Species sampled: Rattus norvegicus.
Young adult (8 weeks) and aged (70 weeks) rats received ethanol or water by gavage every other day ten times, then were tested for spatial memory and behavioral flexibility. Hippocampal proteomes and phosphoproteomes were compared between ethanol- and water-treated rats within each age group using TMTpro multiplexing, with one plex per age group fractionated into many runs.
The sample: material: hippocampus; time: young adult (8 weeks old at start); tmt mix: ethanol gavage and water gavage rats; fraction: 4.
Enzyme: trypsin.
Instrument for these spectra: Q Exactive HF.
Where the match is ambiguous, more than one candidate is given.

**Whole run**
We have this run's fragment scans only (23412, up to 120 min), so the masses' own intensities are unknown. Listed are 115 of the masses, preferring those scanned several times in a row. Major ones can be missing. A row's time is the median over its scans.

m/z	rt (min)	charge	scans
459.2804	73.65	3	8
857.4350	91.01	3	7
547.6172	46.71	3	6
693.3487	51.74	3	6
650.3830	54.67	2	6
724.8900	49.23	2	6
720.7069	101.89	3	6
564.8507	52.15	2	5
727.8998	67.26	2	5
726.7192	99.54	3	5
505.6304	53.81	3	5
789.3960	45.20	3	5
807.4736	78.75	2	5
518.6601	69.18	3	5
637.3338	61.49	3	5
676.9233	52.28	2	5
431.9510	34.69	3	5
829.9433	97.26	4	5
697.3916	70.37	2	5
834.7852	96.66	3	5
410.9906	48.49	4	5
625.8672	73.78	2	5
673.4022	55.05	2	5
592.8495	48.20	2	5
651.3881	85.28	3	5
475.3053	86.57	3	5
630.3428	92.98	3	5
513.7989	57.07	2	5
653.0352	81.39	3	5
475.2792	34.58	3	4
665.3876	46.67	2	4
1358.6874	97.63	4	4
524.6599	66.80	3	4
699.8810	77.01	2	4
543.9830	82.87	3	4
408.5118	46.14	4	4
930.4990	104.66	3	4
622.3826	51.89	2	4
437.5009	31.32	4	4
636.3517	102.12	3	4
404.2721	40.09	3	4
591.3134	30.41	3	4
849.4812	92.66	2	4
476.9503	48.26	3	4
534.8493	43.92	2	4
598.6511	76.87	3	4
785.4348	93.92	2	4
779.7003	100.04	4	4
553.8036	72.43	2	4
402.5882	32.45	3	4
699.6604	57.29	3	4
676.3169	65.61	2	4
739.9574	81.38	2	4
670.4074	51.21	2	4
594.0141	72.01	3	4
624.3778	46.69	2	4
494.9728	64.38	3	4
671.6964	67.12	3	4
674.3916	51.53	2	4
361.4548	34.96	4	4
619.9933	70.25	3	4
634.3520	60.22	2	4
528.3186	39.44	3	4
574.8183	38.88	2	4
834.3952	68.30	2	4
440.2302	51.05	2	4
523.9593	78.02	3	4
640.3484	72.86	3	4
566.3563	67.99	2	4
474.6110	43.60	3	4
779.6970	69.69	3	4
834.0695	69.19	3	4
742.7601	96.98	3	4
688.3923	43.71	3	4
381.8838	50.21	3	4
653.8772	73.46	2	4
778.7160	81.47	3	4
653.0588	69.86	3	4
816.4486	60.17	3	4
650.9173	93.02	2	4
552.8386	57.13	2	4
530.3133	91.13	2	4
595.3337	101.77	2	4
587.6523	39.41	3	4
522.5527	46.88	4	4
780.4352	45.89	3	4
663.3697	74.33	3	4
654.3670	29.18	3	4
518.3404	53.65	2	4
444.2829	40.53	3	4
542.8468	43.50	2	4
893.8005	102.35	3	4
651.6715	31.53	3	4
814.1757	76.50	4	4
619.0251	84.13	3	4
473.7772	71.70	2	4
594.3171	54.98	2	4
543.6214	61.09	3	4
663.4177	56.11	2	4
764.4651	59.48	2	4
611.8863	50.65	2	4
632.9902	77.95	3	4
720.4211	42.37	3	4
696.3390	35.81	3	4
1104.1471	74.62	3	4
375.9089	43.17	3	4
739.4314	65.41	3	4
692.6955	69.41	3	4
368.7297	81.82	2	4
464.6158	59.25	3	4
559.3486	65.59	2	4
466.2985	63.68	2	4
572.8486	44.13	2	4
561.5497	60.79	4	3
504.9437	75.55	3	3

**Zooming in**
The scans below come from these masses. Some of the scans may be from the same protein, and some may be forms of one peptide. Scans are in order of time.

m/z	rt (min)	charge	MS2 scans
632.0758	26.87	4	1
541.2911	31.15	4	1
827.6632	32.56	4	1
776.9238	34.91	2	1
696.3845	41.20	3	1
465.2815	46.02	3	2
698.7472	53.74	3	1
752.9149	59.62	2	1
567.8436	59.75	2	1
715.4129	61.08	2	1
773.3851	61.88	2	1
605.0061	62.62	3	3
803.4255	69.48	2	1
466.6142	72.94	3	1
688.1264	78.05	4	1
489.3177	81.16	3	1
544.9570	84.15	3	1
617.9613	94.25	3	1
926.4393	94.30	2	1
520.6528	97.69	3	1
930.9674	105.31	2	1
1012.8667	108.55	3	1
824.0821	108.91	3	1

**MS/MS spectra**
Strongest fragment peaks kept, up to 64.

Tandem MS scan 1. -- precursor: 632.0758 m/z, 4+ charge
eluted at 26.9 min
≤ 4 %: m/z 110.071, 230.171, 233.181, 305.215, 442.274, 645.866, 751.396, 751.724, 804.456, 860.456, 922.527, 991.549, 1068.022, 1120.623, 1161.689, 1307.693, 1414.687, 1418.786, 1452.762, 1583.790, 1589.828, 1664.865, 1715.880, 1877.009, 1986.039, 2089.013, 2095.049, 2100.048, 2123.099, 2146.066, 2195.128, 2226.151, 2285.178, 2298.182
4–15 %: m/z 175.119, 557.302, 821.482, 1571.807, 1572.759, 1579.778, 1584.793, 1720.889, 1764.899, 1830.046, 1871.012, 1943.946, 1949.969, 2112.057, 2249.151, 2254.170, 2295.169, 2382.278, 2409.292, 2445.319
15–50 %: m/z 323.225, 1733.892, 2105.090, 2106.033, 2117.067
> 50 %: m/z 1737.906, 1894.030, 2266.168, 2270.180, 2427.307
Assigned peaks: no ion series assigned
Proposed peptides: not identified

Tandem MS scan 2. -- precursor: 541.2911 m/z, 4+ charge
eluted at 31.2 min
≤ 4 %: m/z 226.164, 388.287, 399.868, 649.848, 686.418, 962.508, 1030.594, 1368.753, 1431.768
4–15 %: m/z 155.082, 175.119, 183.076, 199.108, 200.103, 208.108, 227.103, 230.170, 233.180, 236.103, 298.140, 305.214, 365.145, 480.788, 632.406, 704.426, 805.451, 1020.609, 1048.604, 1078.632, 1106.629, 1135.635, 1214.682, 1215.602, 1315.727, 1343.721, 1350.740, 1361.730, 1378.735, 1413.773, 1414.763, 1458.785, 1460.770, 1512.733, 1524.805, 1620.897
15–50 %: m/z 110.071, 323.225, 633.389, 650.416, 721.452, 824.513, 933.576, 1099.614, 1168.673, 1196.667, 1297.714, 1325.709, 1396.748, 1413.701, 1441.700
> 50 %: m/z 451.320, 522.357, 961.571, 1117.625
Assigned peaks: no ion series assigned
Proposed peptides: no peptide assigned

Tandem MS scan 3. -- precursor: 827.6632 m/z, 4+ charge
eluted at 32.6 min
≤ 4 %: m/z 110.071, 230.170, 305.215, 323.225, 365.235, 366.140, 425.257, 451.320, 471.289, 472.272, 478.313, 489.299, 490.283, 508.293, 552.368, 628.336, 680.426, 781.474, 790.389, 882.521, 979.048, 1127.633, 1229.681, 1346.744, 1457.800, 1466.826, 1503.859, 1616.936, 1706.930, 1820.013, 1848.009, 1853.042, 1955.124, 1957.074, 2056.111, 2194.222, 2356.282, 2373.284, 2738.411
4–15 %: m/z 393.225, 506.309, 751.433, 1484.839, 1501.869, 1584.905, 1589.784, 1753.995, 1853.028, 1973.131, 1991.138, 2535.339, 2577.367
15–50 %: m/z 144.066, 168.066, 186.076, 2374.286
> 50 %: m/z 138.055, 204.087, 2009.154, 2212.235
Assigned peaks:
* 451.32 = y(1)
* 552.37 = y(2)
* 680.43 = y(3)
* 781.47 = y(4)
* 882.52 = y(5)
* 1229.68 = y(8)-NH3
* 138.06 = HexNAc fragment
* 144.07 = HexNAc fragment
* 168.07 = HexNAc-2H2O
* 186.08 = HexNAc-H2O
* 204.09 = HexNAc
* 366.14 = HexHexNAc
* 2009.15 = Y1
* 2212.24 = Y2
* 2374.29 = Y3
* 110.07 = H immonium
* 305.22 = whole tag
Proposed peptides:
* (tmtpro)-VGVHIN(HexNAc5Hex3)TTQTK(tmtpro)	highly likely

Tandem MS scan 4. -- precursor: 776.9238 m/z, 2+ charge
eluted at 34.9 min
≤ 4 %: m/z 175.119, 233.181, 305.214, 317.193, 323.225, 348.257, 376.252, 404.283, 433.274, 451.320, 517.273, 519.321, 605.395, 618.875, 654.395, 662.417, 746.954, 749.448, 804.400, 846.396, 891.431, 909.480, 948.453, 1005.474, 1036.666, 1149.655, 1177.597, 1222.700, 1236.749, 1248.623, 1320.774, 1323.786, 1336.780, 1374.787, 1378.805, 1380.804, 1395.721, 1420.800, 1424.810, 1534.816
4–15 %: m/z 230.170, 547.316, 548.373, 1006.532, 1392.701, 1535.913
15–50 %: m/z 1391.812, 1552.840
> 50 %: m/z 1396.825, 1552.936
Assigned peaks:
* 451.32 = y(1)
* 548.37 = y(2)
* 605.40 = y(3)
* 662.42 = y(4)
* 749.45 = y(5)
* 909.48 = y(6)
* 1006.53 = y(7)
* 1177.60 = y(9)
* 376.25 = b(1)
* 433.27 = b(2)
* 547.32 = b(3)
* 804.40 = b(5)
* 891.43 = b(6)
* 948.45 = b(7)
* 1005.47 = b(8)
* 348.26 = a(1)
* 519.32 = a(3)
* 1552.84 = parent
* 305.21 = whole tag
Proposed peptides:
* (tmtpro)-AGNPC(cam)SGGPK(tmtpro)	almost certain

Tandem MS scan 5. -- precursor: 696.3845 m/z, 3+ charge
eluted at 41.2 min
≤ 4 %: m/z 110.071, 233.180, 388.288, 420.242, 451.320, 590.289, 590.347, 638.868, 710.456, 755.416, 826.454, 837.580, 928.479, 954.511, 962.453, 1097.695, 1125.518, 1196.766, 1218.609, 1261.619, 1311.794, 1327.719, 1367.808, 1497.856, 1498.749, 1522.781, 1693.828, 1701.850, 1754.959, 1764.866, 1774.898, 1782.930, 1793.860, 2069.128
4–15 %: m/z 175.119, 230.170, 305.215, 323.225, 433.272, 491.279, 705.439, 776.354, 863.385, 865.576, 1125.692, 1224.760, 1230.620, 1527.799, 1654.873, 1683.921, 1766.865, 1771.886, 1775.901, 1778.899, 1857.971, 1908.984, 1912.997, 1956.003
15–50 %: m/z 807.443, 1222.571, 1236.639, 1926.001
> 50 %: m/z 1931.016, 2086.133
Assigned peaks:
* 175.12 = y(1)
* 590.29 = y(6)
* 776.35 = y(8)
* 863.39 = y(9)
* 962.45 = y(10)
* 1125.52 = y(11)
* 1222.57 = y(12)
* 1654.87 = y(13)
* 433.27 = b(1)
* 865.58 = b(2)
* 1125.69 = b(4)
* 1224.76 = b(5)
* 1311.79 = b(6)
* 1497.86 = b(8)
* 1683.92 = b(10)
* 1754.96 = b(11)
* 837.58 = a(2)
* 1097.70 = a(4)
* 1196.77 = a(5)
* 305.22 = whole tag
Proposed peptides:
* (tmtpro)-QK(tmtpro)PYVSGEADAASR	almost certain

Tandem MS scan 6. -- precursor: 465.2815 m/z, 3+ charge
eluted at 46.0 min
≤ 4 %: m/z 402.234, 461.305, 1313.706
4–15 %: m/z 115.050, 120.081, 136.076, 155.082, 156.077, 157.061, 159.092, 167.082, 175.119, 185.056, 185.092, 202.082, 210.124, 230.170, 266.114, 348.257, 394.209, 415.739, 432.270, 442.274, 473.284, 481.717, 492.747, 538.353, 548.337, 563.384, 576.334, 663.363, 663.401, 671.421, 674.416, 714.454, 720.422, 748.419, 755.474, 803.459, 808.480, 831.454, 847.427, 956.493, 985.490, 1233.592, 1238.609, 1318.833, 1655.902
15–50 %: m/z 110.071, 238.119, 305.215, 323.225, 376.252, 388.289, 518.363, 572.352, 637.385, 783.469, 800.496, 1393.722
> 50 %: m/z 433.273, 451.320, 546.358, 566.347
Assigned peaks:
* 451.32 = y(1)
* 566.35 = y(2)
* 637.39 = y(3)
* 720.42 = y(4)
* 376.25 = b(1)
* 433.27 = b(2)
* 546.36 = b(3)
* 674.42 = b(4)
* 548.34 = y(2)-H2O
* 831.45 = y(5)-NH3
* 415.74 = y(5)-H2O²⁺
* 348.26 = a(1)
* 518.36 = a(3)
* 155.08 = internal T(-h2o)A
* 305.22 = whole tag
Proposed peptides:
* (tmtpro)-AGLQT(-h2o)ADK(tmtpro)	highly likely

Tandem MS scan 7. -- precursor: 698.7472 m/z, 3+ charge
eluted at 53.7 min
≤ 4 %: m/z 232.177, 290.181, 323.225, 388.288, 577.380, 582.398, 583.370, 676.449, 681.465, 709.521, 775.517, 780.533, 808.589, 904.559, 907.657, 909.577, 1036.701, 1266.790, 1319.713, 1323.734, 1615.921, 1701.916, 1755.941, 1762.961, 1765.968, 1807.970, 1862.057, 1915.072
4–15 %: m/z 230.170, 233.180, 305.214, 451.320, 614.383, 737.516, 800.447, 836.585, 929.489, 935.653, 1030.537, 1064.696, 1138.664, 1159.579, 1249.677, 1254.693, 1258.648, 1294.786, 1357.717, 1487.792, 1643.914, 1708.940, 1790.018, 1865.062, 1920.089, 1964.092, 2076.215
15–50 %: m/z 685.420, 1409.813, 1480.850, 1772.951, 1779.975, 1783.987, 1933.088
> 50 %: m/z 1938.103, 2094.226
Assigned peaks:
* 451.32 = y(1)
* 614.38 = y(2)
* 685.42 = y(3)
* 800.45 = y(4)
* 929.49 = y(5)
* 1030.54 = y(6)
* 1159.58 = y(7)
* 1258.65 = y(8)
* 1357.72 = y(9)
* 737.52 = b(1)
* 836.59 = b(2)
* 935.65 = b(3)
* 1064.70 = b(4)
* 583.37 = b(5)²⁺
* 1294.79 = b(6)
* 1409.81 = b(7)
* 1480.85 = b(8)
* 1643.91 = b(9)
* 709.52 = a(1)
* 808.59 = a(2)
* 907.66 = a(3)
* 1036.70 = a(4)
* 1266.79 = a(6)
* 1615.92 = a(9)
* 2094.23 = parent
* 305.21 = whole tag
Proposed peptides:
* (tmtpro)-K(tmtpro)VVETEDAYK(tmtpro)	almost certain

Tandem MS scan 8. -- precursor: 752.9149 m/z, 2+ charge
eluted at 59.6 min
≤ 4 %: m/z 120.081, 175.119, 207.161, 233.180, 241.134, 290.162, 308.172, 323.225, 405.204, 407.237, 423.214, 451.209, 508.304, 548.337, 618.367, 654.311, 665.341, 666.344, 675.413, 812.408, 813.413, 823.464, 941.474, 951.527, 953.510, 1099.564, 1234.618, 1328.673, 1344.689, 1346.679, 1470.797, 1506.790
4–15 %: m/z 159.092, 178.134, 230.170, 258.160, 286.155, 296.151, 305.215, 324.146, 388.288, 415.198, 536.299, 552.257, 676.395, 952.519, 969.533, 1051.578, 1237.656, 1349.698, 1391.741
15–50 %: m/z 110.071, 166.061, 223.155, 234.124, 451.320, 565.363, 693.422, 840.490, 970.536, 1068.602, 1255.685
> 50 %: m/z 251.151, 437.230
Assigned peaks:
* 451.32 = y(1)
* 565.36 = y(2)
* 693.42 = y(3)
* 840.49 = y(4)
* 969.53 = y(5)
* 1068.60 = y(6)
* 1391.74 = y(8)
* 251.15 = b(2)
* 437.23 = b(3)
* 536.30 = b(4)
* 665.34 = b(5)
* 812.41 = b(6)
* 548.34 = y(2)-NH3
* 675.41 = y(3)-H2O
* 676.40 = y(3)-NH3
* 823.46 = y(4)-NH3
* 951.53 = y(5)-H2O
* 1051.58 = y(6)-NH3
* 1237.66 = y(7)-NH3
* 223.16 = a(2)
* 508.30 = a(4)
* 258.16 = internal WV-CO
* 286.16 = internal WV
* 296.15 = internal HW-CO
* 324.15 = internal HW
* 415.20 = internal WVE
* 423.21 = internal HWV
* 552.26 = internal HWVE
* 110.07 = H immonium
* 120.08 = F immonium
* 159.09 = W immonium
* 305.22 = whole tag
Proposed peptides:
* LHWVEFQNK(tmtpro)	almost certain

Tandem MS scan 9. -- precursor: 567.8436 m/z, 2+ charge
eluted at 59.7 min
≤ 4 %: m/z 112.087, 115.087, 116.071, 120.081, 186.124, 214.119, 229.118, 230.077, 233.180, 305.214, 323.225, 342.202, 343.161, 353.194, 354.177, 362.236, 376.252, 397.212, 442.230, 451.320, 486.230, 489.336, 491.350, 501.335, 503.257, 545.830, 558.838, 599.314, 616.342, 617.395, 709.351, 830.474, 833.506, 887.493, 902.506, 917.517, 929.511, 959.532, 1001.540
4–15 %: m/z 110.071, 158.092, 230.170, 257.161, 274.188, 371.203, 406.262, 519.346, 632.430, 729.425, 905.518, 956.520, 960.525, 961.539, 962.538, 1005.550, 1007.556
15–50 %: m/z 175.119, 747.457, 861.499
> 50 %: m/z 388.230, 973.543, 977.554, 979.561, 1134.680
Assigned peaks:
* 175.12 = y(1)
* 274.19 = y(2)
* 388.23 = y(3)
* 503.26 = y(4)
* 616.34 = y(5)
* 729.43 = y(6)
* 406.26 = b(1)
* 519.35 = b(2)
* 632.43 = b(3)
* 747.46 = b(4)
* 861.50 = b(5)
* 158.09 = y(1)-NH3
* 257.16 = y(2)-NH3
* 371.20 = y(3)-NH3
* 486.23 = y(4)-NH3
* 599.31 = y(5)-NH3
* 501.34 = b(2)-H2O
* 491.35 = a(2)
* 833.51 = a(5)
* 558.84 = parent-H2O²⁺
* 1134.68 = parent
* 342.20 = internal ILD
* 343.16 = internal LDN
* 442.23 = internal LDNV
* 112.09 = R-NH3 immonium
* 305.21 = whole tag
Proposed peptides:
* (tmtpro)-TILDNVR	almost certain

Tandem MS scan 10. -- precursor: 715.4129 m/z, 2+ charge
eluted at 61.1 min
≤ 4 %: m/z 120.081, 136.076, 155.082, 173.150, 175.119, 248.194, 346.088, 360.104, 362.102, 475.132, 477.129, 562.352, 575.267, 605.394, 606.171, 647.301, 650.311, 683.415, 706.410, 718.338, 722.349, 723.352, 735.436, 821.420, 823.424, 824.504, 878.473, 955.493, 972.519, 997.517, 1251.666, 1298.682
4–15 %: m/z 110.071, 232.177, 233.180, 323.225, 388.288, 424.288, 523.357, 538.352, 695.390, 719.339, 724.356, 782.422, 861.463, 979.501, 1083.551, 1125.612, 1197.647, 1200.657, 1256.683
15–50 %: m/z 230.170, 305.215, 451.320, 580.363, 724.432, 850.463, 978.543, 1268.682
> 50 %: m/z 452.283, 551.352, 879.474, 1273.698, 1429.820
Assigned peaks:
* 451.32 = y(1)
* 580.36 = y(2)
* 695.39 = y(3)
* 782.42 = y(4)
* 879.47 = y(5)
* 978.54 = y(6)
* 452.28 = b(1)
* 551.35 = b(2)
* 735.44 = b(4)
* 850.46 = b(5)
* 979.50 = b(6)
* 562.35 = y(2)-H2O
* 861.46 = y(5)-H2O
* 424.29 = a(1)
* 523.36 = a(2)
* 706.41 = parent-H2O²⁺
* 1429.82 = parent
* 120.08 = F immonium
* 305.22 = whole tag
Proposed peptides:
* (tmtpro)-FVPSDEK(tmtpro)	almost certain

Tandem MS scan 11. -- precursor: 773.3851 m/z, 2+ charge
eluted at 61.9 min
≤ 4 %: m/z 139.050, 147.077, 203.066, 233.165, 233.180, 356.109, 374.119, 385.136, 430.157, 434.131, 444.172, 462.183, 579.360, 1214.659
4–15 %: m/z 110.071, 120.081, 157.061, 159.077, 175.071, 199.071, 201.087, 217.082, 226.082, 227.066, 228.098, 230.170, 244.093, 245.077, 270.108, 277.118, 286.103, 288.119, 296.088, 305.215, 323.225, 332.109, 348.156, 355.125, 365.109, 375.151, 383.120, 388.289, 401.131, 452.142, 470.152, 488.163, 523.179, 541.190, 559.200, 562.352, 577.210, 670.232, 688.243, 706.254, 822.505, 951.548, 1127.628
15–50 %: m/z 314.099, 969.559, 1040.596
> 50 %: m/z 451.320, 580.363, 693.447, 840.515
Assigned peaks:
* 451.32 = y(1)
* 580.36 = y(2)
* 693.45 = y(3)
* 840.52 = y(4)
* 969.56 = y(5)
* 1040.60 = y(6)
* 1127.63 = y(7)
* 1214.66 = y(8)
* 245.08 = b(2)
* 332.11 = b(3)
* 577.21 = b(6)
* 706.25 = b(7)
* 562.35 = y(2)-H2O
* 822.51 = y(4)-H2O
* 951.55 = y(5)-H2O
* 227.07 = b(2)-H2O
* 314.10 = b(3)-H2O
* 401.13 = b(4)-H2O
* 488.16 = b(5)-H2O
* 559.20 = b(6)-H2O
* 688.24 = b(7)-H2O
* 217.08 = a(2)
* 147.08 = internal SS-CO
* 157.06 = internal SS-H2O
* 159.08 = internal SA
* 175.07 = internal SS
* 201.09 = internal AE
* 203.07 = internal DS
* 270.11 = internal SAE-H2O
* 277.12 = internal EF
* 288.12 = internal SAE
* 348.16 = internal AEF
* 375.15 = internal SSAE
* 120.08 = F immonium
* 305.22 = whole tag
Proposed peptides:
* EDSSSAEFLEK(tmtpro)	almost certain

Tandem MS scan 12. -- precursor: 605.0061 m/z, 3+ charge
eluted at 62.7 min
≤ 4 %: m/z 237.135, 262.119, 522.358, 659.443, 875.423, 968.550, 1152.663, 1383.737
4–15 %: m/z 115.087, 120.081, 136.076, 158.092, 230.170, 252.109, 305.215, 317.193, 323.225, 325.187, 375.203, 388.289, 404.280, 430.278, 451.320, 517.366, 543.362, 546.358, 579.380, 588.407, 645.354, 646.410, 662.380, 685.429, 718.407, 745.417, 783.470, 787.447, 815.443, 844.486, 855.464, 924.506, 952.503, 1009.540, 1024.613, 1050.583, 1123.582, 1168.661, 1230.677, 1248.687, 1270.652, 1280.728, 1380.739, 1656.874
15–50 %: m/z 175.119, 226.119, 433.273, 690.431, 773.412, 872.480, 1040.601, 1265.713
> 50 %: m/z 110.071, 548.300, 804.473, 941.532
Assigned peaks:
* 175.12 = y(1)
* 317.19 = y(3)
* 430.28 = y(4)
* 543.36 = y(5)
* 690.43 = y(6)
* 804.47 = y(7)
* 941.53 = y(8)
* 1040.60 = y(9)
* 1168.66 = y(10)
* 1265.71 = y(11)
* 1380.74 = y(12)
* 433.27 = b(1)
* 548.30 = b(2)
* 645.35 = b(3)
* 773.41 = b(4)
* 872.48 = b(5)
* 1009.54 = b(6)
* 1123.58 = b(7)
* 1270.65 = b(8)
* 1383.74 = b(9)
* 158.09 = y(1)-NH3
* 787.45 = y(7)-NH3
* 924.51 = y(8)-NH3
* 1248.69 = y(11)-NH3
* 745.42 = a(4)
* 844.49 = a(5)
* 226.12 = internal PQ
* 237.14 = internal VH
* 252.11 = internal HN
* 262.12 = internal NF
* 325.19 = internal PQV
* 375.20 = internal NFI
* 110.07 = H immonium
* 120.08 = F immonium
* 305.22 = whole tag
Proposed peptides:
* (tmtpro)-QDPQVHNFILAAR	almost certain

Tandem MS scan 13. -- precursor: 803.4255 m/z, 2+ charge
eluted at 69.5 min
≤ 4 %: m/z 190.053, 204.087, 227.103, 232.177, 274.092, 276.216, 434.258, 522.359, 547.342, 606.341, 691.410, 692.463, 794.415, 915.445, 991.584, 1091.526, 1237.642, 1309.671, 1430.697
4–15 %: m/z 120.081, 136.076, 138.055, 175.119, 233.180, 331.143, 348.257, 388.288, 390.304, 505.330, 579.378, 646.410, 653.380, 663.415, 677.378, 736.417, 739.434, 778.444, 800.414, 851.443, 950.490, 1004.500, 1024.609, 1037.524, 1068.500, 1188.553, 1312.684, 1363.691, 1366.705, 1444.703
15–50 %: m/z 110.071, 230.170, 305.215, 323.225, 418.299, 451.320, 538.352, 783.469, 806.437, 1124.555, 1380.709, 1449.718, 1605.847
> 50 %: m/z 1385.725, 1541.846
Assigned peaks:
* 451.32 = y(1)
* 538.35 = y(2)
* 653.38 = y(3)
* 800.41 = y(4)
* 915.45 = y(5)
* 1188.55 = y(7)
* 418.30 = b(1)
* 505.33 = b(2)
* 691.41 = b(3)
* 806.44 = b(4)
* 1068.50 = b(6)
* 736.42 = y(4)-CH4SO
* 851.44 = y(5)-CH4SO
* 1037.52 = y(6)-CH4SO
* 1124.56 = y(7)-CH4SO
* 1004.50 = b(6)-CH4SO
* 1091.53 = b(7)-CH4SO
* 390.30 = a(1)
* 663.42 = a(3)
* 778.44 = a(4)
* 794.42 = parent-H2O²⁺
* 1605.85 = parent
* 305.22 = whole tag
Proposed peptides:
* (tmtpro)-ISWDM(ox)DSK(tmtpro)	almost certain

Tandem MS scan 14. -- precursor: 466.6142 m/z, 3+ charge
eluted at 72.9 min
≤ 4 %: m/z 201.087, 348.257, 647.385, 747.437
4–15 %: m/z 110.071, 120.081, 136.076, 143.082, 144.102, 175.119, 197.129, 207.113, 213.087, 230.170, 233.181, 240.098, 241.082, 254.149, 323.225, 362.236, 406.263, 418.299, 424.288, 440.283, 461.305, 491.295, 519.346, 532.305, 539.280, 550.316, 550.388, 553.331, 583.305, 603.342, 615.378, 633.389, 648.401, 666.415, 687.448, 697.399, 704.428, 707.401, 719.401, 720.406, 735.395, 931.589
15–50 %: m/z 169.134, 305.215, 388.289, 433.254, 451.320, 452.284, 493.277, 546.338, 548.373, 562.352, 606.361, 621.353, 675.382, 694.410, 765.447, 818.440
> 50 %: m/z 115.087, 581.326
Assigned peaks:
* 451.32 = y(1)
* 562.35 = y(2)
* 633.39 = y(3)
* 704.43 = y(4)
* 452.28 = b(1)
* 581.33 = b(2)
* 694.41 = b(3)
* 765.45 = b(4)
* 615.38 = y(3)-H2O
* 747.44 = b(4)-H2O
* 424.29 = a(1)
* 553.33 = a(2)
* 666.42 = a(3)
* 120.08 = F immonium
* 305.22 = whole tag
Proposed peptides:
* (tmtpro)-FEIAAE(-h2o)K(tmtpro)	highly likely

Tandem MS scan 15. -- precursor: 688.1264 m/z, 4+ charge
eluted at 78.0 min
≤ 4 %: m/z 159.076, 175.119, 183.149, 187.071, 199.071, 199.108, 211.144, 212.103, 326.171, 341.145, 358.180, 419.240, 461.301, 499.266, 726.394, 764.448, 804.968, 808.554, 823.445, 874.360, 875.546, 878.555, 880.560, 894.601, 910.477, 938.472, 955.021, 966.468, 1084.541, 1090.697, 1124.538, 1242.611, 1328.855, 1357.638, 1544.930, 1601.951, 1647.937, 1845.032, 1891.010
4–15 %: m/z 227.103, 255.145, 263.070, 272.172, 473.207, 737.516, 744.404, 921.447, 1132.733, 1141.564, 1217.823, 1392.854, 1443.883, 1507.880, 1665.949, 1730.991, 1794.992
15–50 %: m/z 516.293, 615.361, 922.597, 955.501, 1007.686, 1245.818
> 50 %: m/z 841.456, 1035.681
Assigned peaks:
* 175.12 = y(1)
* 272.17 = y(2)
* 419.24 = y(3)
* 516.29 = y(4)
* 615.36 = y(5)
* 744.40 = y(6)
* 841.46 = y(7)
* 955.50 = y(8)
* 1084.54 = y(9)
* 1141.56 = y(10)
* 1242.61 = y(11)
* 1357.64 = y(12)
* 737.52 = b(1)
* 808.55 = b(2)
* 922.60 = b(3)
* 1035.68 = b(4)
* 1132.73 = b(5)
* 1245.82 = b(6)
* 1392.85 = b(7)
* 1507.88 = b(8)
* 804.97 = b(9)²⁺
* 1665.95 = b(10)
* 1794.99 = b(11)
* 955.02 = b(12)²⁺
* 255.15 = y(2)-NH3
* 499.27 = y(4)-NH3
* 726.39 = y(6)-H2O
* 823.45 = y(7)-H2O
* 938.47 = y(8)-NH3
* 1124.54 = y(10)-NH3
* 1328.86 = b(7)-CH4SO
* 1443.88 = b(8)-CH4SO
* 1544.93 = b(9)-CH4SO
* 1601.95 = b(10)-CH4SO
* 1647.94 = b(10)-H2O
* 1730.99 = b(11)-CH4SO
* 1845.03 = b(12)-CH4SO
* 1891.01 = b(12)-H2O
* 894.60 = a(3)
* 1007.69 = a(4)
* 1217.82 = a(6)
* 159.08 = internal TG
* 183.15 = internal IP-CO
* 187.07 = internal GE
* 199.11 = internal PE-CO
* 211.14 = internal IP
* 212.10 = internal NP
* 227.10 = internal PE
* 263.07 = internal M(ox)D
* 326.17 = internal PEV
* 341.15 = internal ENP
* 358.18 = internal PIM(ox)
* 473.21 = internal PIM(ox)D
Proposed peptides:
* (tmtpro)-K(tmtpro)ANIPIM(ox)DTGENPEVPFPR	almost certain

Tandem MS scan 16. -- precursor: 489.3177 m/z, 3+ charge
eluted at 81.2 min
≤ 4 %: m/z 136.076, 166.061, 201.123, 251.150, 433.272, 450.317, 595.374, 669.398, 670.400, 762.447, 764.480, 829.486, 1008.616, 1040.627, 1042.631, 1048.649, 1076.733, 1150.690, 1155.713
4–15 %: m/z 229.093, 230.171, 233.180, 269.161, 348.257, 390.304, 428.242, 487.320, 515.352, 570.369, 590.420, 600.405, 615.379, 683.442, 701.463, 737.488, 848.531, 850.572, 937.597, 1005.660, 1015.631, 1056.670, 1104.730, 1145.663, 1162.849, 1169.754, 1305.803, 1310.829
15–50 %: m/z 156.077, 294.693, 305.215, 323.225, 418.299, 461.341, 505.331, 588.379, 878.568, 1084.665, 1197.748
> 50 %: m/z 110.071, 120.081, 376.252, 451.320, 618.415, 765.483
Assigned peaks:
* 451.32 = y(1)
* 588.38 = y(2)
* 294.69 = y(2)²⁺
* 701.46 = y(3)
* 848.53 = y(4)
* 1048.65 = y(6)
* 418.30 = b(1)
* 505.33 = b(2)
* 618.42 = b(3)
* 765.48 = b(4)
* 878.57 = b(5)
* 1015.63 = b(6)
* 570.37 = y(2)-H2O
* 487.32 = b(2)-H2O
* 600.41 = b(3)-H2O
* 390.30 = a(1)
* 590.42 = a(3)
* 737.49 = a(4)
* 850.57 = a(5)
* 201.12 = internal SI
* 251.15 = internal IH
* 110.07 = H immonium
* 120.08 = F immonium
* 305.22 = whole tag
Proposed peptides:
* (tmtpro)-LSIFIHK(tmtpro)	almost certain

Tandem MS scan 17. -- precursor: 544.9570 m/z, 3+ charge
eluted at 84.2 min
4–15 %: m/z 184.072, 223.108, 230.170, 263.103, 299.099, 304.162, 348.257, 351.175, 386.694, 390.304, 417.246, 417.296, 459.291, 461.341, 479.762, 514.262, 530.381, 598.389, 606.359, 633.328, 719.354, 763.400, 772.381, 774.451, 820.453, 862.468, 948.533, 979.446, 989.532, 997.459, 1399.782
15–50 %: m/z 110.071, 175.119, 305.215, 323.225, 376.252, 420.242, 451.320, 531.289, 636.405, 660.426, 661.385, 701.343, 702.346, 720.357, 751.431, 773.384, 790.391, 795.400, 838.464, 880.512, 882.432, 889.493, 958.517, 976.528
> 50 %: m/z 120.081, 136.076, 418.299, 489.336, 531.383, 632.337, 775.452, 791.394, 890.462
Assigned peaks:
* 175.12 = y(1)
* 304.16 = y(2)
* 417.25 = y(3)
* 531.29 = y(4)
* 632.34 = y(5)
* 795.40 = y(6)
* 882.43 = y(7)
* 997.46 = y(8)
* 376.25 = b(1)
* 489.34 = b(2)
* 636.41 = b(3)
* 751.43 = b(4)
* 838.46 = b(5)
* 514.26 = y(4)-NH3
* 979.45 = y(8)-H2O
* 820.45 = b(5)-H2O
* 348.26 = a(1)
* 461.34 = a(2)
* 120.08 = F immonium
* 136.08 = Y immonium
* 305.22 = whole tag
Proposed peptides:
* (tmtpro)-ALFDSYTNLER	almost certain

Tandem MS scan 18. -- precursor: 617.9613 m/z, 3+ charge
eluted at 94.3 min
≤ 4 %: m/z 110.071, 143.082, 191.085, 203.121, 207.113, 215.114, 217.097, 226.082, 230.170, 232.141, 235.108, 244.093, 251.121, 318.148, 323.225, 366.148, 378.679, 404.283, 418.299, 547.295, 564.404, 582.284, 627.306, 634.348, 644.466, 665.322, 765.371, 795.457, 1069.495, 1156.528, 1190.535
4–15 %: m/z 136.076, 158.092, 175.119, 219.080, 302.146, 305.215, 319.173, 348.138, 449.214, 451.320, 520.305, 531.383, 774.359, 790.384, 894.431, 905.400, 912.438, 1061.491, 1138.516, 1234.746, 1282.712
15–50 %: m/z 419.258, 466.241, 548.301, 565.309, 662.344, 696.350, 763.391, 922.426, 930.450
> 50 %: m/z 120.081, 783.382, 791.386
Assigned peaks:
* 175.12 = y(1)
* 232.14 = y(2)
* 319.17 = y(3)
* 466.24 = y(4)
* 565.31 = y(5)
* 696.35 = y(6)
* 783.38 = y(7)
* 930.45 = y(8)
* 1061.49 = y(9)
* 1190.54 = y(10)
* 419.26 = b(1)
* 548.30 = b(2)
* 662.34 = b(3)
* 791.39 = b(4)
* 922.43 = b(5)
* 1069.50 = b(6)
* 1156.53 = b(7)
* 158.09 = y(1)-NH3
* 215.11 = y(2)-NH3
* 302.15 = y(3)-NH3
* 449.21 = y(4)-NH3
* 547.30 = y(5)-H2O
* 765.37 = y(7)-H2O
* 912.44 = y(8)-H2O
* 774.36 = b(4)-NH3
* 905.40 = b(5)-NH3
* 1138.52 = b(7)-H2O
* 520.31 = a(2)
* 634.35 = a(3)
* 763.39 = a(4)
* 894.43 = a(5)
* 191.09 = internal SM-CO
* 207.11 = internal FS-CO
* 217.10 = internal FS-H2O
* 219.08 = internal SM
* 226.08 = internal EN-H2O
* 235.11 = internal FS
* 244.09 = internal EN
* 318.15 = internal SMV
* 348.14 = internal MFS-H2O
* 366.15 = internal MFS
* 120.08 = F immonium
* 305.22 = whole tag
Proposed peptides:
* (tmtpro)-NENEMFSMVFSGR	almost certain

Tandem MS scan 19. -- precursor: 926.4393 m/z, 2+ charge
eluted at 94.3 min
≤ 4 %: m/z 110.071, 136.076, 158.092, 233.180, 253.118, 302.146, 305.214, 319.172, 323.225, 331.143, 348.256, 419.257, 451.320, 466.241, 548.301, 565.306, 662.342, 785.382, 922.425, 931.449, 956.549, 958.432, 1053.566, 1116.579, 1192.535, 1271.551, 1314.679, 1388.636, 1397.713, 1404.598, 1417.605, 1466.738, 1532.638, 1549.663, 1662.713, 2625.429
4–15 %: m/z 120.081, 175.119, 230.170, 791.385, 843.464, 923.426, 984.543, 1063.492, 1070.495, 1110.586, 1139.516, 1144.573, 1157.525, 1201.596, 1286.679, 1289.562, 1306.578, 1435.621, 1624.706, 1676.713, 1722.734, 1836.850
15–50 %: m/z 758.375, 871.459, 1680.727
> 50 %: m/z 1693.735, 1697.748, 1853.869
Same neutral mass as scan 18, in a different charge state and at about the same time. Shared peaks include scan 18's b(2), b(3), b(4), b(5), y(1), y(3), y(4) and y(5).
Assigned peaks:
* 175.12 = y(1)
* 319.17 = y(3)
* 466.24 = y(4)
* 565.31 = y(5)
* 419.26 = b(1)
* 548.30 = b(2)
* 662.34 = b(3)
* 791.39 = b(4)
* 922.43 = b(5)
* 158.09 = y(1)-NH3
* 302.15 = y(3)-NH3
* 120.08 = F immonium
* 305.21 = whole tag
Proposed peptides:
* (tmtpro)-NENEMFSMVFSGR	highly likely

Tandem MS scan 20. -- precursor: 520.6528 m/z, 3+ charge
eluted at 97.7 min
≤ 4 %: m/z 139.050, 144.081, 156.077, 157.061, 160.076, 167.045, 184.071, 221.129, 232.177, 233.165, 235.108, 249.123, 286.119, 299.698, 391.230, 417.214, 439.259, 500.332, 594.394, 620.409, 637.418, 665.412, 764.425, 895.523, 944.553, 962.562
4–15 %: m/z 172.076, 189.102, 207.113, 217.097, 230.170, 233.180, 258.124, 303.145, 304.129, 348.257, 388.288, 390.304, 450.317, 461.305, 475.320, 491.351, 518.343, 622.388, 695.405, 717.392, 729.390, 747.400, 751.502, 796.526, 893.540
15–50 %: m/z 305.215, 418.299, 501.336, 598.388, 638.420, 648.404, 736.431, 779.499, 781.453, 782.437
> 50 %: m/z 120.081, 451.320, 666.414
Assigned peaks:
* 451.32 = y(1)
* 598.39 = y(2)
* 299.70 = y(2)²⁺
* 781.45 = y(4)
* 391.23 = y(4)²⁺
* 418.30 = b(1)
* 666.41 = b(3)
* 779.50 = b(4)
* 893.54 = b(5)
* 962.56 = b(6)
* 764.43 = y(4)-NH3
* 439.26 = y(5)-NH3²⁺
* 501.34 = b(2)-H2O
* 648.40 = b(3)-H2O
* 944.55 = b(6)-H2O
* 390.30 = a(1)
* 491.35 = a(2)
* 638.42 = a(3)
* 751.50 = a(4)
* 156.08 = internal NS(-h2o)-CO
* 184.07 = internal NS(-h2o)
* 189.10 = internal S(-h2o)F-CO
* 217.10 = internal S(-h2o)F
* 221.13 = internal TF-CO
* 249.12 = internal TF
* 120.08 = F immonium
* 305.22 = whole tag
Proposed peptides:
* (tmtpro)-LTFLNS(-h2o)FK(tmtpro)	highly likely

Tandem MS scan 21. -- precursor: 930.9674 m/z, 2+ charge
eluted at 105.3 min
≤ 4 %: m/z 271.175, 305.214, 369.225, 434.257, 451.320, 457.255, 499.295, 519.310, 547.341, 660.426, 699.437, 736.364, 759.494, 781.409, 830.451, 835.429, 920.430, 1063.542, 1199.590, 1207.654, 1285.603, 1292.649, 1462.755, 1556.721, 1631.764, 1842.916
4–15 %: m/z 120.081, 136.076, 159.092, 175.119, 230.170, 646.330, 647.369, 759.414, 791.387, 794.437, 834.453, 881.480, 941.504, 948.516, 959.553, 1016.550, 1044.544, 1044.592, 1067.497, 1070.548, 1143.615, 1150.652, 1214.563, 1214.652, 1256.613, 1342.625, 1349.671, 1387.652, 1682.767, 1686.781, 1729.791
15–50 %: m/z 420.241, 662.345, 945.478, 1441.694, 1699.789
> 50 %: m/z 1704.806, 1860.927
Assigned peaks:
* 175.12 = y(1)
* 662.35 = y(5)
* 791.39 = y(6)
* 920.43 = y(7)
* 1067.50 = y(8)
* 1214.56 = y(9)
* 1285.60 = y(10)
* 1342.63 = y(11)
* 1441.69 = y(12)
* 420.24 = b(1)
* 519.31 = b(2)
* 647.37 = b(4)
* 794.44 = b(5)
* 941.50 = b(6)
* 1070.55 = b(7)
* 1199.59 = b(8)
* 1256.61 = b(9)
* 1387.65 = b(10)
* 271.18 = y(2)-NH3
* 457.26 = y(3)-NH3
* 1860.93 = parent
* 120.08 = F immonium
* 159.09 = W immonium
* 305.21 = whole tag
Proposed peptides:
* (tmtpro)-DVGAFFEEGMWLR	almost certain
Likely co-fragmented peptide: (tmtpro)-GHM(ox)LADVVAIIGTQDIVFGEIDR, 3+, precursor 930.50. Ions: b(2) 499.30, b(3) 646.33, y(6) 736.36, b(4) 759.41, b(5) 830.45, y(7) 835.43, b(6) 945.48, y(8) 948.52, b(7) 1044.54, y(9) 1063.54, b(8) 1143.62, b(9) 1214.65, y(11) 1292.65, y(12) 1349.67, y(13) 1462.76

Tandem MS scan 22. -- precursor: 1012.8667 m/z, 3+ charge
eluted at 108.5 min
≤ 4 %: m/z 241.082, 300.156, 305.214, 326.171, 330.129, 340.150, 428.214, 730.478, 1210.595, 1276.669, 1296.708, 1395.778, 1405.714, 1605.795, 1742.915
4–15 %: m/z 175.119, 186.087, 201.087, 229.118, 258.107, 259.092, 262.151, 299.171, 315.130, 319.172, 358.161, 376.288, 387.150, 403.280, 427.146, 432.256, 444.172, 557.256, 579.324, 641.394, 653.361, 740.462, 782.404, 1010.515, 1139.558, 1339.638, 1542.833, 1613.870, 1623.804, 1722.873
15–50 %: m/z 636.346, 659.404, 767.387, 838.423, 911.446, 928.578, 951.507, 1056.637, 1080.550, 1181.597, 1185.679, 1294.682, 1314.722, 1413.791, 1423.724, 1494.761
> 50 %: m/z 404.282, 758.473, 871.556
Assigned peaks:
* 175.12 = y(1)
* 262.15 = y(2)
* 319.17 = y(3)
* 432.26 = y(4)
* 579.32 = y(5)
* 636.35 = y(6)
* 767.39 = y(7)
* 838.42 = y(8)
* 951.51 = y(9)
* 1080.55 = y(10)
* 1181.60 = y(11)
* 1294.68 = y(12)
* 1423.72 = y(13)
* 1494.76 = y(14)
* 1623.80 = y(15)
* 1722.87 = y(16)
* 404.28 = b(1)
* 659.40 = b(4)
* 758.47 = b(5)
* 871.56 = b(6)
* 928.58 = b(7)
* 1056.64 = b(8)
* 1185.68 = b(9)
* 1314.72 = b(10)
* 1413.79 = b(11)
* 1542.83 = b(12)
* 1613.87 = b(13)
* 1742.92 = b(14)
* 1276.67 = y(12)-H2O
* 1405.71 = y(13)-H2O
* 1605.80 = y(15)-H2O
* 641.39 = b(4)-H2O
* 740.46 = b(5)-H2O
* 1296.71 = b(10)-H2O
* 1395.78 = b(11)-H2O
* 376.29 = a(1)
* 730.48 = a(5)
* 186.09 = internal GQ
* 201.09 = internal EA
* 229.12 = internal EV
* 241.08 = internal EE-H2O
* 258.11 = internal QE
* 259.09 = internal EE
* 299.17 = internal LGQ
* 300.16 = internal VEA
* 315.13 = internal GQE
* 330.13 = internal EAE
* 340.15 = internal EEV-H2O
* 358.16 = internal EEV
* 387.15 = internal QEE
* 428.21 = internal LGQE
* 444.17 = internal GQEE
* 305.21 = whole tag
Proposed peptides:
* (tmtpro)-VPGTVLGQEEVEAELTELAMGFLGSR	almost certain

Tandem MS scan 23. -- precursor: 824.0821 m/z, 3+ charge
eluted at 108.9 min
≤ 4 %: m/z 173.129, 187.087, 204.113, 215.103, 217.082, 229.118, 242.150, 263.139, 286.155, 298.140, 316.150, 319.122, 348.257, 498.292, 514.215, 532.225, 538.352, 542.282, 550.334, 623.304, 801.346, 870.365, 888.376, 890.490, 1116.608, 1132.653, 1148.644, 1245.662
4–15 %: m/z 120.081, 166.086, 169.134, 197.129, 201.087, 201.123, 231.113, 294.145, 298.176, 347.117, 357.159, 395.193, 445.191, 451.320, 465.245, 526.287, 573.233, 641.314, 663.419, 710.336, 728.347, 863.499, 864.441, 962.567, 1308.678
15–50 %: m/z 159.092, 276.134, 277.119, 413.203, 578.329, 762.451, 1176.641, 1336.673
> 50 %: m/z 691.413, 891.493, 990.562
Assigned peaks:
* 166.09 = y(1)
* 294.15 = y(2)
* 465.25 = b(1)
* 578.33 = b(2)
* 691.41 = b(3)
* 762.45 = b(4)
* 891.49 = b(5)
* 990.56 = b(6)
* 1176.64 = b(7)
* 1336.67 = b(8)
* 276.13 = y(2)-H2O
* 277.12 = y(2)-NH3
* 550.33 = a(2)
* 663.42 = a(3)
* 863.50 = a(5)
* 962.57 = a(6)
* 1148.64 = a(7)
* 1308.68 = a(8)
* 169.13 = internal PV-CO
* 173.13 = internal VT-CO
* 197.13 = internal PV
* 201.09 = internal AE
* 201.12 = internal VT
* 217.08 = internal TD
* 229.12 = internal EV
* 242.15 = internal IQ
* 286.16 = internal VW
* 298.14 = internal VTD-H2O
* 298.18 = internal PVT
* 316.15 = internal VTD
* 319.12 = internal WC(cam)-CO
* 347.12 = internal WC(cam)
* 357.16 = internal C(cam)PV
* 413.20 = internal PVTD
* 445.19 = internal TDLD
* 526.29 = internal PVTDL
* 641.31 = internal PVTDLD
* 120.08 = F immonium
* 159.09 = W immonium
Proposed peptides:
* (tmtpro)-C(cam)LIAEVWC(cam)PVTDLDSIQF	almost certain

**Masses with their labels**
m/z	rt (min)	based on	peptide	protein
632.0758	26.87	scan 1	unlabelled	-
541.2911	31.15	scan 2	unlabelled	-
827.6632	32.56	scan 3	(tmtpro)-VGVHIN(HexNAc5Hex3)TTQTK(tmtpro)	Cntnap2
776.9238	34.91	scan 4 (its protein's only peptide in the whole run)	(tmtpro)-AGNPC(cam)SGGPK(tmtpro)	Jph3 (rests on one peptide)
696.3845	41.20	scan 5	(tmtpro)-QK(tmtpro)PYVSGEADAASR	Ppm1f
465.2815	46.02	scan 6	(tmtpro)-AGLQT(-h2o)ADK(tmtpro)	Agfg1
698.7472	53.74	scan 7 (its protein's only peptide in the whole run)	(tmtpro)-K(tmtpro)VVETEDAYK(tmtpro)	Rab35 (rests on one peptide)
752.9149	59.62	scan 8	LHWVEFQNK(tmtpro)	Atp6v0a1
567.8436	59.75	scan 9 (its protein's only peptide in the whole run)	(tmtpro)-TILDNVR	Scrn3 (rests on one peptide)
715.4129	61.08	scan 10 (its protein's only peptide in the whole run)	(tmtpro)-FVPSDEK(tmtpro)	Cdc73 (rests on one peptide)
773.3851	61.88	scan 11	EDSSSAEFLEK(tmtpro)	Snx1
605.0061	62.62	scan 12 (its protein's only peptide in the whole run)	(tmtpro)-QDPQVHNFILAAR	Rhbdf1 (rests on one peptide)
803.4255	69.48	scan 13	(tmtpro)-ISWDM(ox)DSK(tmtpro)	Phyhipl
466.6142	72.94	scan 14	(tmtpro)-FEIAAE(-h2o)K(tmtpro)	Phyhipl
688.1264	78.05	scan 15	(tmtpro)-K(tmtpro)ANIPIM(ox)DTGENPEVPFPR	Atp6v0a1
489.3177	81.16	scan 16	(tmtpro)-LSIFIHK(tmtpro)	Hectd4
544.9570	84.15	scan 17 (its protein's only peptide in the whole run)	(tmtpro)-ALFDSYTNLER	Abi2 (rests on one peptide)
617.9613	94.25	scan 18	(tmtpro)-NENEMFSMVFSGR	Atp6v0a1
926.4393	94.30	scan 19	(tmtpro)-NENEMFSMVFSGR	Atp6v0a1
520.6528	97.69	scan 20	(tmtpro)-LTFLNS(-h2o)FK(tmtpro)	Atp6v0a1
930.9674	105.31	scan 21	(tmtpro)-DVGAFFEEGMWLR	Cntnap2
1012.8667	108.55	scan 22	(tmtpro)-VPGTVLGQEEVEAELTELAMGFLGSR	Ppm1f
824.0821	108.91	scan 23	(tmtpro)-C(cam)LIAEVWC(cam)PVTDLDSIQF	Atp6v0a1

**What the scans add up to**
- Scans 3 and 21: 2 peptides of Contactin associated protein 2 (Cntnap2, A0A8I6GH02). These scans cover residues 431-441 and 1004-1016 of its 1332 residues.
- Scans 5 and 22: 2 peptides of Protein phosphatase 1F (Ppm1f, Q9WVR7). These scans cover residues 43-68 and 329-342 of its 450 residues.
- Scans 8, 15, 18, 19, 20 and 23: 5 peptides of V-type proton ATPase 116 kDa subunit a 1 (Atp6v0a1, P25286). These scans cover residues 74-92, 318-335, 435-447, 530-537 and 806-814 of its 838 residues.
- Scans 13 and 14: 2 peptides of Phytanoyl-CoA hydroxylase-interacting protein-like (Phyhipl, Q6AYN4). These scans cover residues 67-74 and 251-257 of its 375 residues.